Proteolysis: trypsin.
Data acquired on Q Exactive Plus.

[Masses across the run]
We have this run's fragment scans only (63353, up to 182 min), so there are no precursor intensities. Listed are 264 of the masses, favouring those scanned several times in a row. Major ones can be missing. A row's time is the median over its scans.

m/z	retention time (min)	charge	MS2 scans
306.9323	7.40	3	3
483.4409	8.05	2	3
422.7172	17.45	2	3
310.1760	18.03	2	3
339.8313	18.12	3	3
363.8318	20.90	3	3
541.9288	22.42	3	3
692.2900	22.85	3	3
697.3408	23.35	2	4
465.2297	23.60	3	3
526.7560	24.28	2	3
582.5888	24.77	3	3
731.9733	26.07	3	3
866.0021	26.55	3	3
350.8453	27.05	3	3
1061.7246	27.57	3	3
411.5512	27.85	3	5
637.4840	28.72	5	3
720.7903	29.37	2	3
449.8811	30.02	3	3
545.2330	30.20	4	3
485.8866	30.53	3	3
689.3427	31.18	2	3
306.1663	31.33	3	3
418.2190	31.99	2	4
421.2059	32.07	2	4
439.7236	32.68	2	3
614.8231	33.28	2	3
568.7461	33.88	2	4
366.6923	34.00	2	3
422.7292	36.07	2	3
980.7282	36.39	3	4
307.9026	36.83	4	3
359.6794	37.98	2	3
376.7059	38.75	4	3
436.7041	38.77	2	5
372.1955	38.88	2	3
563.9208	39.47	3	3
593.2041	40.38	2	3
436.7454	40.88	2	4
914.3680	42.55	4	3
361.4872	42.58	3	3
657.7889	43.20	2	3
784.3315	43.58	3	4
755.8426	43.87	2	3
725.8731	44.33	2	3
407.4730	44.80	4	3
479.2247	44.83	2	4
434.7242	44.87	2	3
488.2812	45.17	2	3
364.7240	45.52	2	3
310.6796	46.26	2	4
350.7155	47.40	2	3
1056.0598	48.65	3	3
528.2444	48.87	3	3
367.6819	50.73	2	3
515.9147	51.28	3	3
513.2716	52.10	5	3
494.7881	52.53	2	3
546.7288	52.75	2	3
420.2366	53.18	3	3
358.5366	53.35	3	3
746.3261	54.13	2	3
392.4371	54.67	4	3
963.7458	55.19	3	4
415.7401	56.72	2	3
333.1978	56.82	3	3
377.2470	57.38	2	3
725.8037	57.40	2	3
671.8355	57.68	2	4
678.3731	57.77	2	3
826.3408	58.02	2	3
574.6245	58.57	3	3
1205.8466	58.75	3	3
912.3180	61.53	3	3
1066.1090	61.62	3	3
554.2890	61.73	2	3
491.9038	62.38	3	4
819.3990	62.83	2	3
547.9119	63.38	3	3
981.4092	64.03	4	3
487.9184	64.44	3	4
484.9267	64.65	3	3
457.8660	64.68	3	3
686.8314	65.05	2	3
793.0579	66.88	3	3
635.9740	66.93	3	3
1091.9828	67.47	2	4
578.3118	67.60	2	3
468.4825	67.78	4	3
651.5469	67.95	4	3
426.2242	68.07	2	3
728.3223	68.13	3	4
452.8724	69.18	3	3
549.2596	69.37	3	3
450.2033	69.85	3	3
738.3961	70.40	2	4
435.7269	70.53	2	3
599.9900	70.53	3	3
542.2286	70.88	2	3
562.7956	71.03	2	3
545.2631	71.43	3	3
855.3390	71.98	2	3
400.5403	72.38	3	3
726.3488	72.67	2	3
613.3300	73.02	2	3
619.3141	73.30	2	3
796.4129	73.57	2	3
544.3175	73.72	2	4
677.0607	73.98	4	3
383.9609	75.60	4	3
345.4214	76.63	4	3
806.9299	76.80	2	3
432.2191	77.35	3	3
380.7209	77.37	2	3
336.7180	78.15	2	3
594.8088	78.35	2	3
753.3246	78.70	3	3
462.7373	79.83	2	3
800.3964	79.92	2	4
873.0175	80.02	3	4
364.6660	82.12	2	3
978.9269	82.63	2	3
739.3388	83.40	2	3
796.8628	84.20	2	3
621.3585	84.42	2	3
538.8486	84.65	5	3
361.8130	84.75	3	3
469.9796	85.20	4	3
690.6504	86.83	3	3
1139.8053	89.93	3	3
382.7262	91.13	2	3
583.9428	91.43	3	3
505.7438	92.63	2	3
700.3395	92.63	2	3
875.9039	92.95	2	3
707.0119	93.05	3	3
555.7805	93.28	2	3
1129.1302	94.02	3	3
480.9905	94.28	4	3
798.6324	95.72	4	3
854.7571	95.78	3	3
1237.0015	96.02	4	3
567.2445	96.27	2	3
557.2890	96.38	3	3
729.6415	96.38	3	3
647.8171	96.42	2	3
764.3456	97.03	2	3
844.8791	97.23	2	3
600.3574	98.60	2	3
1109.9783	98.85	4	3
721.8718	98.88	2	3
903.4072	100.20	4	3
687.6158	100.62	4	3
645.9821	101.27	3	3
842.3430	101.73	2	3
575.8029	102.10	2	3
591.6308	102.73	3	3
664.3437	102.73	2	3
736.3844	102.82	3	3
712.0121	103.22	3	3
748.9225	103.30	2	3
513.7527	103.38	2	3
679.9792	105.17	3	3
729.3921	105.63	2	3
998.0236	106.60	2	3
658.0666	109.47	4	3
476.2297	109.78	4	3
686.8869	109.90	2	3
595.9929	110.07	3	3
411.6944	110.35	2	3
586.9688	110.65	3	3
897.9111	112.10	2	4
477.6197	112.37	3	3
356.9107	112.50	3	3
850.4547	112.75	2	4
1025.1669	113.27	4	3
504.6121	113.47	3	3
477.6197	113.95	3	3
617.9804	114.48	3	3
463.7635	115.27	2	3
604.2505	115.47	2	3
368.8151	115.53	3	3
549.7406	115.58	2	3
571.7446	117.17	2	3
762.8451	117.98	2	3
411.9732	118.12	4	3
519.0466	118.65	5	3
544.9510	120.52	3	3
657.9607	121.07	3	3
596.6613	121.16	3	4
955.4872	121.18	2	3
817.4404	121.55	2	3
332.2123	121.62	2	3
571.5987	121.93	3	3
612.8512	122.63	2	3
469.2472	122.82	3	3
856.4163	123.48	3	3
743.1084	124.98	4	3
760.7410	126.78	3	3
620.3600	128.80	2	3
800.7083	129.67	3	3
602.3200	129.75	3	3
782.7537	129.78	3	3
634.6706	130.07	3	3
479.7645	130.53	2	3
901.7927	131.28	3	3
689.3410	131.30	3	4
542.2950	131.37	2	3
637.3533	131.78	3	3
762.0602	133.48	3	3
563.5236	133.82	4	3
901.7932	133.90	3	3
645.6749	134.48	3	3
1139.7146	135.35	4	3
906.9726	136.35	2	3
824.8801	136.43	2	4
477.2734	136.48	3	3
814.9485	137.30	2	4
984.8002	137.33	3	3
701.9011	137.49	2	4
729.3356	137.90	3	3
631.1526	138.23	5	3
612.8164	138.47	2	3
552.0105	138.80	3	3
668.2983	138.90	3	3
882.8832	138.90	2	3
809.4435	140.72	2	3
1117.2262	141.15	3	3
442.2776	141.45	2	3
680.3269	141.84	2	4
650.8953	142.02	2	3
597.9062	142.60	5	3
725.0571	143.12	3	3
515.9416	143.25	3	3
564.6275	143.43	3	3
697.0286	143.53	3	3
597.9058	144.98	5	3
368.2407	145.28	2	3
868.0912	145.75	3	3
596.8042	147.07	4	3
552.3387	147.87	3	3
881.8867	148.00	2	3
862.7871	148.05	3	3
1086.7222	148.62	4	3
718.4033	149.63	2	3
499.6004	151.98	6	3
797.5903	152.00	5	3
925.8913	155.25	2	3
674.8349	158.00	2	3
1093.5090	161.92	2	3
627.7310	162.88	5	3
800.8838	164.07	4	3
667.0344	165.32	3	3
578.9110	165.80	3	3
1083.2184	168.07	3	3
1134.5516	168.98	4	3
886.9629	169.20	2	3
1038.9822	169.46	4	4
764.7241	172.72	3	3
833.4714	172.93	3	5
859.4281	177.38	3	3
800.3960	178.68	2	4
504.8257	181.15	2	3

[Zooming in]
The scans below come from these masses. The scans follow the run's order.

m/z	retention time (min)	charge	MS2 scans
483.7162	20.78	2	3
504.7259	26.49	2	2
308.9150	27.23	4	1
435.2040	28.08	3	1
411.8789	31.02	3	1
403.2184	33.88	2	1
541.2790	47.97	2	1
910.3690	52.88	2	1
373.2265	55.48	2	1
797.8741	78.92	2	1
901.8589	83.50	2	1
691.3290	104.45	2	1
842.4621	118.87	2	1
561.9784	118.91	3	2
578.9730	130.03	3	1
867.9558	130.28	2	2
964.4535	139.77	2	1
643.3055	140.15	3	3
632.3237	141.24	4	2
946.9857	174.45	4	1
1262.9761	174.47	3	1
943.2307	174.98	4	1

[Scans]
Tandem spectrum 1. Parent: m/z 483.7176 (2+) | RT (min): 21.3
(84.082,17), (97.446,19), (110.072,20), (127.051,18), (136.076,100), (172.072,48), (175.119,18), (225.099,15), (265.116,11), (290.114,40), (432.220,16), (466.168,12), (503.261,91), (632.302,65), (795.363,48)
Peak identities:
mz,ion
175.119,y1 +R
432.220,y3 +Q(+0.98)Q
503.261,y4 +A
632.302,y5 +E
795.363,y6 +Y
172.072,b2 +GN
136.076,Imm-Y
Rank 1: GNYEAQ(+0.98)QR
ID confidence: 0.50
Close rivals: GNYEAQQ(+0.98)R 0.50
The site of the modification is ambiguous.

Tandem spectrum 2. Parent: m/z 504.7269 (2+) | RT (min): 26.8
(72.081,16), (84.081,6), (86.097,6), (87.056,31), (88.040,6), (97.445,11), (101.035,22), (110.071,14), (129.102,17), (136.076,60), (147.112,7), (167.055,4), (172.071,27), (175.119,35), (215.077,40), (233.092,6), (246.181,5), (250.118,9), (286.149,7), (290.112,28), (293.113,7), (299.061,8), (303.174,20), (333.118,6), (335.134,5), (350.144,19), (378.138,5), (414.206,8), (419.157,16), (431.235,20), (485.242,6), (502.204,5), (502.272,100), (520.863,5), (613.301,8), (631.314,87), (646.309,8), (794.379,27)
Peak identities:
mz,ion
175.119,y1 +R
303.174,y2 +Q
431.235,y3 +Q
502.272,y4 +A
631.314,y5 +E
794.379,y6 +Y
101.035,b1 +(+43.01)-G
215.077,b2 +N
378.138,b3 +Y
286.149,y2-NH3
414.206,y3-NH3
485.242,y4-NH3
613.301,y5-H2O
350.144,a3
293.113,internal-YE
87.056,Imm-N
136.076,Imm-Y
Rank 1: (+43.01)-GNYEAQQR
ID confidence: 0.90

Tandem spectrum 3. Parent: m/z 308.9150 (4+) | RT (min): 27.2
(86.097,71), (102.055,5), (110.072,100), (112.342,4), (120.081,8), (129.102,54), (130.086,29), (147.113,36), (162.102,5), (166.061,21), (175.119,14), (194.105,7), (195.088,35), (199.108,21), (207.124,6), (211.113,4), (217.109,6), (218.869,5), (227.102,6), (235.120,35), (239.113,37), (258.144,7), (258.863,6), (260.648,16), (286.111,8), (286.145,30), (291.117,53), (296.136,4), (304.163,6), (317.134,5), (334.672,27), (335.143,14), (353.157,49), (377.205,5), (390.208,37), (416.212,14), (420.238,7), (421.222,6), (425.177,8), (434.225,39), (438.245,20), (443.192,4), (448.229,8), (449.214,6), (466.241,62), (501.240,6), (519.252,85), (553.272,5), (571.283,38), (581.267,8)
Peak identities:
mz,ion
147.113,y1 +K
377.205,y3 +TE
434.225,y4 +G
571.283,y5 +H
286.145,y5²⁺
334.672,y6²⁺ +P
239.113,b2 +HT
353.157,b3 +N
466.241,b4 +L
129.102,y1-H2O
130.086,y1-NH3
258.144,y2-H2O
416.212,y4-H2O
553.272,y5-H2O
335.143,b3-H2O
448.229,b4-H2O
449.214,b4-NH3
438.245,a4
195.088,internal-HG
207.124,internal-PH-CO
235.120,internal-PH
296.136,internal-HGT
425.177,internal-HGTE
86.097,Imm-L/I
102.055,Imm-E
110.072,Imm-H
Rank 1: HTNLVPHGTEK
ID confidence: 0.99

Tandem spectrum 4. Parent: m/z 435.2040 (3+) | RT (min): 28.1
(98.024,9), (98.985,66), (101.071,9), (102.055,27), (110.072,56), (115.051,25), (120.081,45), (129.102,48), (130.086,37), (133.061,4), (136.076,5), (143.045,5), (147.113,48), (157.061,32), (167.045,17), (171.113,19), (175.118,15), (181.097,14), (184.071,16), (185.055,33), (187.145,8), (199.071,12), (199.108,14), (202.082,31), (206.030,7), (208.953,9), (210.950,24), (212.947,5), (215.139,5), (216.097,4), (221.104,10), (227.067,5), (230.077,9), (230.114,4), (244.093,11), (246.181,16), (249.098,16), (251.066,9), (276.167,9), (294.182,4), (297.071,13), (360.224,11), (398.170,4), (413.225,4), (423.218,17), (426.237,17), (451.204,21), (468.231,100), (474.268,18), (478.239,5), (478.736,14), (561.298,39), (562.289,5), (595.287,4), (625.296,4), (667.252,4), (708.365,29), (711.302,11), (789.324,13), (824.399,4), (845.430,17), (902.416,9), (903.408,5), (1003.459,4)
Peak identities:
mz,ion
147.113,y1 +K
246.181,y2 +V
360.224,y3 +N
474.268,y4 +N
561.298,y5 +S
708.365,y6 +F
845.430,y7 +H
423.218,y7²⁺
595.287,y10²⁺ +DTQ
230.077,b2 +ND
129.102,y1-H2O
130.086,y1-NH3
478.239,y8-H2O²⁺
478.736,y8-NH3²⁺
202.082,a2
101.071,Imm-Q
110.072,Imm-H
120.081,Imm-F
Rank 1: NDTQHFSNNVK
ID confidence: 0.99

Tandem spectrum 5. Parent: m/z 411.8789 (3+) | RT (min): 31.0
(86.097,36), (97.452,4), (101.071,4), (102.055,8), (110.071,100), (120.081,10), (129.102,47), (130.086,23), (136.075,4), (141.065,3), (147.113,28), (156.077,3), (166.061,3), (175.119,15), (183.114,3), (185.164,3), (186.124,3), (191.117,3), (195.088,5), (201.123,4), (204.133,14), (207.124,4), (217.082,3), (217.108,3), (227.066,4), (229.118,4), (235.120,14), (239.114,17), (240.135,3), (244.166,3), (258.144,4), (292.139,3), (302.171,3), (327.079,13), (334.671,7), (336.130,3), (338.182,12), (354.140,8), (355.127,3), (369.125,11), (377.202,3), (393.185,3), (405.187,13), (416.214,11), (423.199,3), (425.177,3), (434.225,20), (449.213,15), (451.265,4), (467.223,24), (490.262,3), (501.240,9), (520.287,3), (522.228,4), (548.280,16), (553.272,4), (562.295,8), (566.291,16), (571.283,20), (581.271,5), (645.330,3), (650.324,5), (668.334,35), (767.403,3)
Relative to scan 3, the neutral mass is about 0.98 Da heavier. Shared peaks include scan 3's b2, y1, y3, y4, y5 and y6²⁺. Shifted by that mass: that scan's b3 to 354.140, b4 to 467.223.
Peak identities:
mz,ion
147.113,y1 +K
377.202,y3 +TE
434.225,y4 +G
571.283,y5 +H
668.334,y6 +P
334.671,y6²⁺
767.403,y7 +V
239.114,b2 +HT
354.140,b3 +N(+0.98)
467.223,b4 +L
566.291,b5 +V
129.102,y1-H2O
130.086,y1-NH3
258.144,y2-H2O
416.214,y4-H2O
553.272,y5-H2O
650.324,y6-H2O
336.130,b3-H2O
449.213,b4-H2O
548.280,b5-H2O
645.330,b6-H2O
195.088,internal-HG
201.123,internal-N(+0.98)L-CO
207.124,internal-PH-CO
217.082,internal-TN(+0.98)
229.118,internal-N(+0.98)L
235.120,internal-PH
292.139,internal-PHG
393.185,internal-PHGT
425.177,internal-HGTE
522.228,internal-PHGTE
86.097,Imm-L/I
102.055,Imm-E
110.071,Imm-H
Rank 1: HTN(+0.98)LVPHGTEK
ID confidence: 0.99

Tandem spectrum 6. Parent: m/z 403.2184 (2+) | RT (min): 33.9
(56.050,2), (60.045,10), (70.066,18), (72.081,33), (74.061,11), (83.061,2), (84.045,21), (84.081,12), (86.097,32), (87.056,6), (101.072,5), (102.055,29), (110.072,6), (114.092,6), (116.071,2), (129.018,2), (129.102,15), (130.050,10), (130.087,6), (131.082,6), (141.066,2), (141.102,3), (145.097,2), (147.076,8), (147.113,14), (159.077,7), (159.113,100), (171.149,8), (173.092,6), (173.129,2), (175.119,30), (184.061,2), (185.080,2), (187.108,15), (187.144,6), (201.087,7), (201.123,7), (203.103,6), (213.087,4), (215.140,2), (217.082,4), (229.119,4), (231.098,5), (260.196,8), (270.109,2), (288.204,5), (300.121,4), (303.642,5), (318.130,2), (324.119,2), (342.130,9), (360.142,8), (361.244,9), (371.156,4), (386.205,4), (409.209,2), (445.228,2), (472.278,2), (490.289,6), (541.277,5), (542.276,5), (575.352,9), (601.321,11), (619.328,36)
Peak identities:
mz,ion
147.113,y1 +K
260.196,y2 +L
361.244,y3 +T
490.289,y4 +E
619.328,y5 +E
187.108,b2 +SV
129.102,y1-H2O
130.087,y1-NH3
472.278,y4-H2O
601.321,y5-H2O
60.045,a1
159.113,a2
187.144,internal-TL-CO
201.123,internal-VE-CO
203.103,internal-ET-CO
213.087,internal-ET-H2O
215.140,internal-TL
229.119,internal-VE
231.098,internal-ET
342.130,internal-EET-H2O
360.142,internal-EET
72.081,Imm-V
74.061,Imm-T
84.045,Imm-E-H2O
84.081,Imm-K-NH3
86.097,Imm-L/I
102.055,Imm-E
Rank 1: SVEETLK
ID confidence: 0.98

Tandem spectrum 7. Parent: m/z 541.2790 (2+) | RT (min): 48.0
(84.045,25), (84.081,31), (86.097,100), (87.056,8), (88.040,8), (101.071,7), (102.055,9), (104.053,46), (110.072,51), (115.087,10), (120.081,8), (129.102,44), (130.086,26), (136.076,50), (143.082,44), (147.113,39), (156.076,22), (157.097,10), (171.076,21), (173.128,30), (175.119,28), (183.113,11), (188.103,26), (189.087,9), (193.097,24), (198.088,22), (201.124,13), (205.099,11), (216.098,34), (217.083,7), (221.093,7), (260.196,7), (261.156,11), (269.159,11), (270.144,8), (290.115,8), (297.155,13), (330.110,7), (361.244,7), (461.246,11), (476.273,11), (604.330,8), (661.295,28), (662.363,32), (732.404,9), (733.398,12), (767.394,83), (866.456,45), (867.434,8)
Peak identities:
mz,ion
147.113,y1 +K
260.196,y2 +I
361.244,y3 +T
476.273,y4 +D
604.330,y5 +Q
767.394,y6 +Y
866.456,y7 +V
216.098,b2 +NT
129.102,y1-H2O
130.086,y1-NH3
198.088,b2-H2O
297.155,b3-H2O
87.056,a1
188.103,a2
173.128,internal-TV-CO
183.113,internal-TV-H2O
189.087,internal-DT-CO
201.124,internal-TV
217.083,internal-DT
84.045,Imm-Q-NH3
84.081,Imm-K-NH3
86.097,Imm-L/I
88.040,Imm-D
101.071,Imm-Q
136.076,Imm-Y
Rank 1: NTVYQDTIK
ID confidence: 0.99

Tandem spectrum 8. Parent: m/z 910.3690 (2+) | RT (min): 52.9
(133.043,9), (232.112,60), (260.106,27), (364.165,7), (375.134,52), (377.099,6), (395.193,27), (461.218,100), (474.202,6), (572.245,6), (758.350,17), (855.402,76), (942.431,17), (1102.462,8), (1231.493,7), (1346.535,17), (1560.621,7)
Peak identities:
mz,ion
364.165,y3 +C(+57.02)GK
461.218,y4 +P
758.350,y7 +PAE
855.402,y8 +P
942.431,y9 +S
1102.462,y10 +C(+57.02)
1346.535,y12 +DE
1560.621,y14 +DV
260.106,b2 +C(+57.02)V
375.134,b3 +D
474.202,b4 +V
572.245,y5-H2O
133.043,a1
232.112,a2
395.193,internal-PPAE
Rank 1: C(+57.02)VDVDEC(+57.02)SPPAEPC(+57.02)GK
ID confidence: 0.99

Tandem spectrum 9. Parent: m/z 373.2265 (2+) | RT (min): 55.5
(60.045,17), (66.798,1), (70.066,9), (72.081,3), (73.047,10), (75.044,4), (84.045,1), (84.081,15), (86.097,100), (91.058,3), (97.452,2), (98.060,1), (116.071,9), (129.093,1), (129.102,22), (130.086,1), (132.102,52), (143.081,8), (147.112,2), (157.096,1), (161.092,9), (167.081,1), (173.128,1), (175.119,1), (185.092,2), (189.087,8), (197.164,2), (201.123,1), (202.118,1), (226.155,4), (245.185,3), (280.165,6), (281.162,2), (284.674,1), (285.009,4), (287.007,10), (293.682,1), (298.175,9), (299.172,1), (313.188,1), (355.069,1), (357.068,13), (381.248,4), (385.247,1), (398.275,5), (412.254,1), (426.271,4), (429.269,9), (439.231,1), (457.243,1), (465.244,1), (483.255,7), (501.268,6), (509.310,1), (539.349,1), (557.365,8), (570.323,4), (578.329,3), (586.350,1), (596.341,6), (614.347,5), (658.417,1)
Peak identities:
mz,ion
132.102,y1 +L
245.185,y2 +L
429.269,y4 +PS
557.365,y5 +K
658.417,y6 +T
189.087,b2 +ST
501.268,b5 +KPS
614.347,b6 +L
539.349,y5-H2O
299.172,b3-H2O
483.255,b5-H2O
596.341,b6-H2O
60.045,a1
161.092,a2
157.096,internal-PS-CO
167.081,internal-PS-H2O
173.128,internal-SL-CO
185.092,internal-PS
201.123,internal-SL
226.155,internal-KP
280.165,internal-PSL-H2O
298.175,internal-PSL
313.188,internal-KPS
426.271,internal-KPSL
70.066,Imm-P
84.081,Imm-K-NH3
86.097,Imm-L/I
Rank 1: STKPSLL
ID confidence: 0.90

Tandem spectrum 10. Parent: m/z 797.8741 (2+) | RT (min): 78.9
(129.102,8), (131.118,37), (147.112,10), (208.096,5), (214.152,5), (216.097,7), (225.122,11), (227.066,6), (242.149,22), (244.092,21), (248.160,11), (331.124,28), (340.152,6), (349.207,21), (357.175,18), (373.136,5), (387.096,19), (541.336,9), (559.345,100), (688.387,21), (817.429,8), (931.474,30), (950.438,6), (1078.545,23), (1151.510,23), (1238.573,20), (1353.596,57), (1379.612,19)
Peak identities:
mz,ion
147.112,y1 +K
248.160,y2 +T
349.207,y3 +T
559.345,y5 +PL
688.387,y6 +E
817.429,y7 +E
931.474,y8 +N
1078.545,y9 +F
1238.573,y10 +C(+57.02)
1353.596,y11 +D
242.149,b2 +IQ
357.175,b3 +D
129.102,y1-H2O
541.336,y5-H2O
225.122,b2-NH3
340.152,b3-NH3
214.152,a2
216.097,internal-QD-CO
244.092,internal-QD
373.136,internal-NEE
Rank 1: IQDC(+57.02)FNEEPLTTK
ID confidence: 0.99

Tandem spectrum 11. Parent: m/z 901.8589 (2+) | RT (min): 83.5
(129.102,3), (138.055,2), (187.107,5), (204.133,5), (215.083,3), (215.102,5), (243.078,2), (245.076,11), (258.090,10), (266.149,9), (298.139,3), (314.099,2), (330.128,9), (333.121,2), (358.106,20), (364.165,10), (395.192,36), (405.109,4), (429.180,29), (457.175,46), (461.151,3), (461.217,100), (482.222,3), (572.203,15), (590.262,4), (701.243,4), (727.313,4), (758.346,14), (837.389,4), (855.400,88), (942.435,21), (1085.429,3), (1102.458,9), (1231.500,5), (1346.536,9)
Relative to scan 8, this peptide measures about 17.02 Da lighter. Shared peaks include that scan's y3, y4, y7, y8, y9, y10 and y12. Shifted by that mass: that scan's b2 to 243.078, b3 to 358.106, b4 to 457.175.
Peak identities:
mz,ion
204.133,y2 +GK
364.165,y3 +C(+57.02)
461.217,y4 +P
590.262,y5 +E
758.346,y7 +PA
855.400,y8 +P
942.435,y9 +S
1102.458,y10 +C(+57.02)
1231.500,y11 +E
1346.536,y12 +D
243.078,b2 +C(+39.99)V
358.106,b3 +D
457.175,b4 +V
572.203,b5 +D
701.243,b6 +E
129.102,y1-H2O
187.107,y2-NH3
837.389,y8-H2O
1085.429,y10-NH3
215.083,a2
429.180,a4
215.102,internal-VD
245.076,internal-DE
258.090,internal-PC(+57.02)
266.149,internal-PPA
298.139,internal-PAE
330.128,internal-DVD
395.192,internal-PPAE
405.109,internal-DEC(+57.02)
Rank 1: C(+39.99)VDVDEC(+57.02)SPPAEPC(+57.02)GK
ID confidence: 0.75

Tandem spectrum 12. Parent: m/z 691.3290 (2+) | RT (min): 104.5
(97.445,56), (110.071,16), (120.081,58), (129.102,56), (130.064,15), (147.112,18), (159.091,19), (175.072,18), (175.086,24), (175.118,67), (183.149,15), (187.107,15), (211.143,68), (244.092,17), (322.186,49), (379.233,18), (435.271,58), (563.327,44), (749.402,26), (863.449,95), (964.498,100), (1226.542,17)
Peak identities:
mz,ion
175.118,y1 +R
322.186,y2 +F
435.271,y3 +I
563.327,y4 +Q
749.402,y5 +W
863.449,y6 +N
964.498,y7 +T
175.072,b2 +SS
244.092,internal-DQ
120.081,Imm-F
159.091,Imm-W
Rank 1: SSDQTNWQIFR
ID confidence: 0.99

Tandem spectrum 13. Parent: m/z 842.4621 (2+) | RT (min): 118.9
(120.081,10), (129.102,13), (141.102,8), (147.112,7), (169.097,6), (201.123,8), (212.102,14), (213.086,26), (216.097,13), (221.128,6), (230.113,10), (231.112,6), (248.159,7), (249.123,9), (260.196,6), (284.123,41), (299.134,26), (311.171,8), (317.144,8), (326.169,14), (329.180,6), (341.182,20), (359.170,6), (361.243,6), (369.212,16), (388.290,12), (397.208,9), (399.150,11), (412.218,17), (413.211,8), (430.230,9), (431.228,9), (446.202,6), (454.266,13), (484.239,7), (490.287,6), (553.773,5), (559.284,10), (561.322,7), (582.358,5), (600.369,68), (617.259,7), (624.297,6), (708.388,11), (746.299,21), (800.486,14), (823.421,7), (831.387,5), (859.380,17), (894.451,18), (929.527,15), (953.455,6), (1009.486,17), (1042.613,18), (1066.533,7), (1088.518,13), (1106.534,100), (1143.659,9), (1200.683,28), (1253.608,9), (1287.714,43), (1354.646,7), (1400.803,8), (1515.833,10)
Peak identities:
mz,ion
147.112,y1 +K
260.196,y2 +L
388.290,y3 +K
600.369,y5 +PD
800.486,y7 +SI
929.527,y8 +E
1042.613,y9 +L
1143.659,y10 +T
1200.683,y11 +G
1287.714,y12 +S
1400.803,y13 +L
1515.833,y14 +D
169.097,b2 +AP
284.123,b3 +D
397.208,b4 +L
484.239,b5 +S
129.102,y1-H2O
582.358,y5-H2O
624.297,b7-H2O
953.455,b10-H2O
1066.533,b11-H2O
141.102,a2
369.212,a4
326.169,internal-PDL
341.182,internal-PDK
454.266,internal-IPDK
Rank 1: APDLSGTLESIPDKLK
ID confidence: 0.99

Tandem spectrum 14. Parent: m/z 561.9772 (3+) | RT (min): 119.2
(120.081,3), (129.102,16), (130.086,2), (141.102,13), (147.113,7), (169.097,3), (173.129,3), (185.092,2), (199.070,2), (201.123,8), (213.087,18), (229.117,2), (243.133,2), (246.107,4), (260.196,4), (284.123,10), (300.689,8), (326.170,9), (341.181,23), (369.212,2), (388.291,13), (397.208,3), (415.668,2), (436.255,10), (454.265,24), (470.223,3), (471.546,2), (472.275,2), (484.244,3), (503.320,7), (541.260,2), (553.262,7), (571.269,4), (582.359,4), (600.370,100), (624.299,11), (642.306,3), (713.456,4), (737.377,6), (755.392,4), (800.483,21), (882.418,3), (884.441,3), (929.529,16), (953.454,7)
The same neutral mass as scan 13, at another charge and at about the same time. Recurring here: that scan's b4, b5, y1, y2, y3, y5, y7 and y8.
Peak identities:
mz,ion
147.113,y1 +K
260.196,y2 +L
388.291,y3 +K
503.320,y4 +D
600.370,y5 +P
300.689,y5²⁺
713.456,y6 +I
800.483,y7 +S
929.529,y8 +E
169.097,b2 +AP
284.123,b3 +D
397.208,b4 +L
484.244,b5 +S
541.260,b6 +G
642.306,b7 +T
755.392,b8 +L
884.441,b9 +E
129.102,y1-H2O
130.086,y1-NH3
582.359,y5-H2O
624.299,b7-H2O
737.377,b8-H2O
953.454,b10-H2O
141.102,a2
369.212,a4
173.129,internal-LS-CO
185.092,internal-PD-CO
201.123,internal-LS
213.087,internal-PD
229.117,internal-DL
243.133,internal-LE
246.107,internal-SGT
326.170,internal-PDL
341.181,internal-PDK
454.265,internal-IPDK
470.223,internal-PDLSG
571.269,internal-PDLSGT
Rank 1: APDLSGTLESIPDKLK
ID confidence: 0.99

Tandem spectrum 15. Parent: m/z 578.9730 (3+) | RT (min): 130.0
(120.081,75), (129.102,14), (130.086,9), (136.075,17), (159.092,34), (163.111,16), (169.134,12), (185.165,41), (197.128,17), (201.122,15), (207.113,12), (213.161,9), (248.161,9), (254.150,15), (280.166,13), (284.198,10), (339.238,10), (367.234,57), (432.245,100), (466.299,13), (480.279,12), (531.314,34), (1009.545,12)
Peak identities:
mz,ion
248.161,y2 +TK
432.245,y4 +PS
531.314,y5 +V
213.161,b2 +VI
129.102,y1-H2O
130.086,y1-NH3
159.092,y3-H2O²⁺
185.165,a2
169.134,internal-VP-CO
197.128,internal-VP
120.081,Imm-F
Rank 1: VIFDTGSANLWVPSTK
ID confidence: 0.90

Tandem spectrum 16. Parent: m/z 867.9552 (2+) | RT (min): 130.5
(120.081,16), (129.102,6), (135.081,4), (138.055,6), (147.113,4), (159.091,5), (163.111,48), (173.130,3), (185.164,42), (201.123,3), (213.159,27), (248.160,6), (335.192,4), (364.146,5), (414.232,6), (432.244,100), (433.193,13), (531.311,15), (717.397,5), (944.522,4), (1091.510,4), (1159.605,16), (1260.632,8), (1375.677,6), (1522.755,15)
The same neutral mass as scan 15, at another charge. Recurring here: that scan's b2, y2, y4 and y5.
Peak identities:
mz,ion
147.113,y1 +K
248.160,y2 +T
335.192,y3 +S
432.244,y4 +P
531.311,y5 +V
717.397,y6 +W
944.522,y8 +NL
1159.605,y11 +GSA
1375.677,y13 +DT
1522.755,y14 +F
213.159,b2 +VI
129.102,y1-H2O
414.232,y4-H2O
185.164,a2
120.081,Imm-F
159.091,Imm-W
Rank 1: VIFDTGSANLWVPSTK
ID confidence: 0.99

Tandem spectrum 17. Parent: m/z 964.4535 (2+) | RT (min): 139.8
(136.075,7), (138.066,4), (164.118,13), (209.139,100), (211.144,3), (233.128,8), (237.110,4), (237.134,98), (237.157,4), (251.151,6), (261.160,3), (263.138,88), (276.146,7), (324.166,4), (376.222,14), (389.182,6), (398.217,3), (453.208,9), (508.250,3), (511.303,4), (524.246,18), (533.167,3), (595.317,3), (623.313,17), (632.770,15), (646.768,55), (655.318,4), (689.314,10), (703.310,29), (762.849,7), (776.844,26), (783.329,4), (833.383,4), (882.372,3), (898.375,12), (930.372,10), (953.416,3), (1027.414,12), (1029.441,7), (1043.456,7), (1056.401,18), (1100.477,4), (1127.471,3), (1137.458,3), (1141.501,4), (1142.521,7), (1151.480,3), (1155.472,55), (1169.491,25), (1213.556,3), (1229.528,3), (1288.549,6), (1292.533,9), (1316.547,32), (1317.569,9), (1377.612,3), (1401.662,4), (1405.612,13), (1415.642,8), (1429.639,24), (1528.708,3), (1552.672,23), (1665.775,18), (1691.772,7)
Peak identities:
mz,ion
263.138,y2 +PF
376.222,y3 +L
1691.772,y14
237.134,b2 +HV
324.166,b3 +S
453.208,b4 +E
524.246,b5 +A
623.313,b6 +V
898.375,b8 +C(+57.02)D
1027.414,b9 +E
1155.472,b10 +Q
1292.533,b11 +H
646.768,b11²⁺
1405.612,b12 +L
703.310,b12²⁺
1552.672,b13 +F
776.844,b13²⁺
1665.775,b14 +L
833.383,b14²⁺
1137.458,b10-H2O
209.139,a2
595.317,a6
1127.471,a10
1377.612,a12
211.144,internal-LP
251.151,internal-HL
261.160,internal-LF
398.217,internal-HLF
508.250,internal-EQHL
511.303,internal-HLFL
533.167,internal-C(+57.02)DEQ
Rank 1: HVSEAVC(+57.02)DEQHLFLPF
ID confidence: 0.99

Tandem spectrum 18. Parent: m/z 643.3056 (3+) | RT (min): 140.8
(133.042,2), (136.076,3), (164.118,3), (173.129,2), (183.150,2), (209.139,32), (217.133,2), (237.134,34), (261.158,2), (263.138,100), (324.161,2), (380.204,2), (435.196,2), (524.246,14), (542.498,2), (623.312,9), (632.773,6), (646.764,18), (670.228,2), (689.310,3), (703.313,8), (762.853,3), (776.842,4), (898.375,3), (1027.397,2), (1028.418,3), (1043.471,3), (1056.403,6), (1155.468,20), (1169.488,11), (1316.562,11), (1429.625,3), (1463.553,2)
Same neutral mass as scan 17, in a different charge state. Shared peaks include scan 17's b6, b8, b9, b10, b11²⁺, b12²⁺, b13²⁺ and y2.
Peak identities:
mz,ion
263.138,y2 +PF
237.134,b2 +HV
324.161,b3 +S
524.246,b5 +EA
623.312,b6 +V
898.375,b8 +C(+57.02)D
1027.397,b9 +E
1155.468,b10 +Q
646.764,b11²⁺ +H
703.313,b12²⁺ +L
776.842,b13²⁺ +F
435.196,b4-H2O
209.139,a2
261.158,internal-LF
133.042,Imm-C(cam)
Rank 1: HVSEAVC(+57.02)DEQHLFLPF
ID confidence: 0.99

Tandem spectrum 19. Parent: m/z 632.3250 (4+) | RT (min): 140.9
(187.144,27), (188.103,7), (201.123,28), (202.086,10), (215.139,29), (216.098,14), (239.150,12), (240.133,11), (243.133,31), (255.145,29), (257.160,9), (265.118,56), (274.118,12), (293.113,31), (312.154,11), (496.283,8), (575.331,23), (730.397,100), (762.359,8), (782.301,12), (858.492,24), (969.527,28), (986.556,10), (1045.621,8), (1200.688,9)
Peak identities:
mz,ion
255.145,y2 +VH
496.283,y4 +LQ
730.397,y6 +PH
858.492,y7 +K
986.556,y8 +Q
1200.688,y10 +TI
293.113,b2 +YE
240.133,y4-NH3²⁺
969.527,y8-NH3
782.301,b7-NH3
265.118,a2
187.144,internal-TI-CO
188.103,internal-NT-CO
201.123,internal-VT
215.139,internal-TI
216.098,internal-NT
243.133,internal-LE
257.160,internal-QK
274.118,internal-SW
575.331,internal-PHLQV
Rank 1: YENTGFSWLEVTIQKPHLQVH
ID confidence: 0.90

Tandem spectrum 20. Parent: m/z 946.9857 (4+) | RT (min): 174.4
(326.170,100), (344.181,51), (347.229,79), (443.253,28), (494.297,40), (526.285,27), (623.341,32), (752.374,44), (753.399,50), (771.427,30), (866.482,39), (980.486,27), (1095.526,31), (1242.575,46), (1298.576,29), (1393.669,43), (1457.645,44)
Peak identities:
mz,ion
347.229,y3 +LSK
494.297,y4 +F
623.341,y5 +E
752.374,y6 +E
980.486,y8 +DL
1095.526,y9 +D
1242.575,y10 +M(+15.99)
1457.645,y12 +SQ
344.181,b3 +LTE
443.253,b4 +V
771.427,b7 +QSI
326.170,b3-H2O
Rank 1: LTEVQSIITATSANTELVLETLSQM(+15.99)DDLEEFLSK
ID confidence: 0.90

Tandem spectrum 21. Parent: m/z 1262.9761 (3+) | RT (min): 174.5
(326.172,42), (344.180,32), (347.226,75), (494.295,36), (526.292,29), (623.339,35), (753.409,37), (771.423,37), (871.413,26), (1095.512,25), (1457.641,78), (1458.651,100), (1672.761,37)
Peak identities:
mz,ion
347.226,y3 +LSK
494.295,y4 +F
623.339,y5 +E
1095.512,y9
1457.641,y12 +SQM(+15.99)
344.180,b3 +LTE
771.423,b7
326.172,b3-H2O
753.409,b7-H2O
1458.651,y12 13C
Rank 1: LTEVQSIITATSANTELVLETLSQM(+15.99)DDLEEFLSK selected as M+2
ID confidence: 0.60

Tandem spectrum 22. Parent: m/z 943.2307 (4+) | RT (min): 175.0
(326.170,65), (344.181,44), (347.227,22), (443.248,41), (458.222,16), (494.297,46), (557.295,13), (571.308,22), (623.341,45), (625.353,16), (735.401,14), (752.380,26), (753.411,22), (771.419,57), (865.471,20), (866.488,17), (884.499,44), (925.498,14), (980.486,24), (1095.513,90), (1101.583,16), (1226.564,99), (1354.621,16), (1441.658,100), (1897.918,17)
Peak identities:
mz,ion
347.227,y3 +LSK
494.297,y4 +F
623.341,y5 +E
752.380,y6 +E
865.471,y7 +L
980.486,y8 +D
1095.513,y9 +D
1226.564,y10 +M
1354.621,y11 +Q
1441.658,y12 +S
1897.918,y16
344.181,b3 +LTE
443.248,b4 +V
571.308,b5 +Q
771.419,b7 +SI
884.499,b8 +I
326.170,b3-H2O
753.411,b7-H2O
866.488,b8-H2O
458.222,internal-TEVQ
Rank 1: LTEVQSIITATSANTELVLETLSQMDDLEEFLSK selected as M+1
ID confidence: 0.90

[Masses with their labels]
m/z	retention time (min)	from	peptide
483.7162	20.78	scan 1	GNYEAQ(+0.98)QR (site uncertain)
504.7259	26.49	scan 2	(+43.01)-GNYEAQQR
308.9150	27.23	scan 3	HTNLVPHGTEK
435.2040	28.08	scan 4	NDTQHFSNNVK
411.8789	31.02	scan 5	HTN(+0.98)LVPHGTEK
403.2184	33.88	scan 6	SVEETLK
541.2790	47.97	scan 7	NTVYQDTIK
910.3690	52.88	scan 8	C(+57.02)VDVDEC(+57.02)SPPAEPC(+57.02)GK
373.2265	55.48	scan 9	STKPSLL
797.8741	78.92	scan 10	IQDC(+57.02)FNEEPLTTK
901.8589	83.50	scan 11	C(+39.99)VDVDEC(+57.02)SPPAEPC(+57.02)GK (uncertain)
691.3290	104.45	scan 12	SSDQTNWQIFR
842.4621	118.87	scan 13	APDLSGTLESIPDKLK
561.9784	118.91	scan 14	APDLSGTLESIPDKLK
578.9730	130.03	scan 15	VIFDTGSANLWVPSTK
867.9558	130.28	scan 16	VIFDTGSANLWVPSTK
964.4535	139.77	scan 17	HVSEAVC(+57.02)DEQHLFLPF
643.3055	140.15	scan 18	HVSEAVC(+57.02)DEQHLFLPF
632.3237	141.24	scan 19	YENTGFSWLEVTIQKPHLQVH
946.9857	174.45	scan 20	LTEVQSIITATSANTELVLETLSQM(+15.99)DDLEEFLSK
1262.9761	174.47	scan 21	LTEVQSIITATSANTELVLETLSQM(+15.99)DDLEEFLSK selected as M+2 (uncertain)
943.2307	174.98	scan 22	LTEVQSIITATSANTELVLETLSQMDDLEEFLSK selected as M+1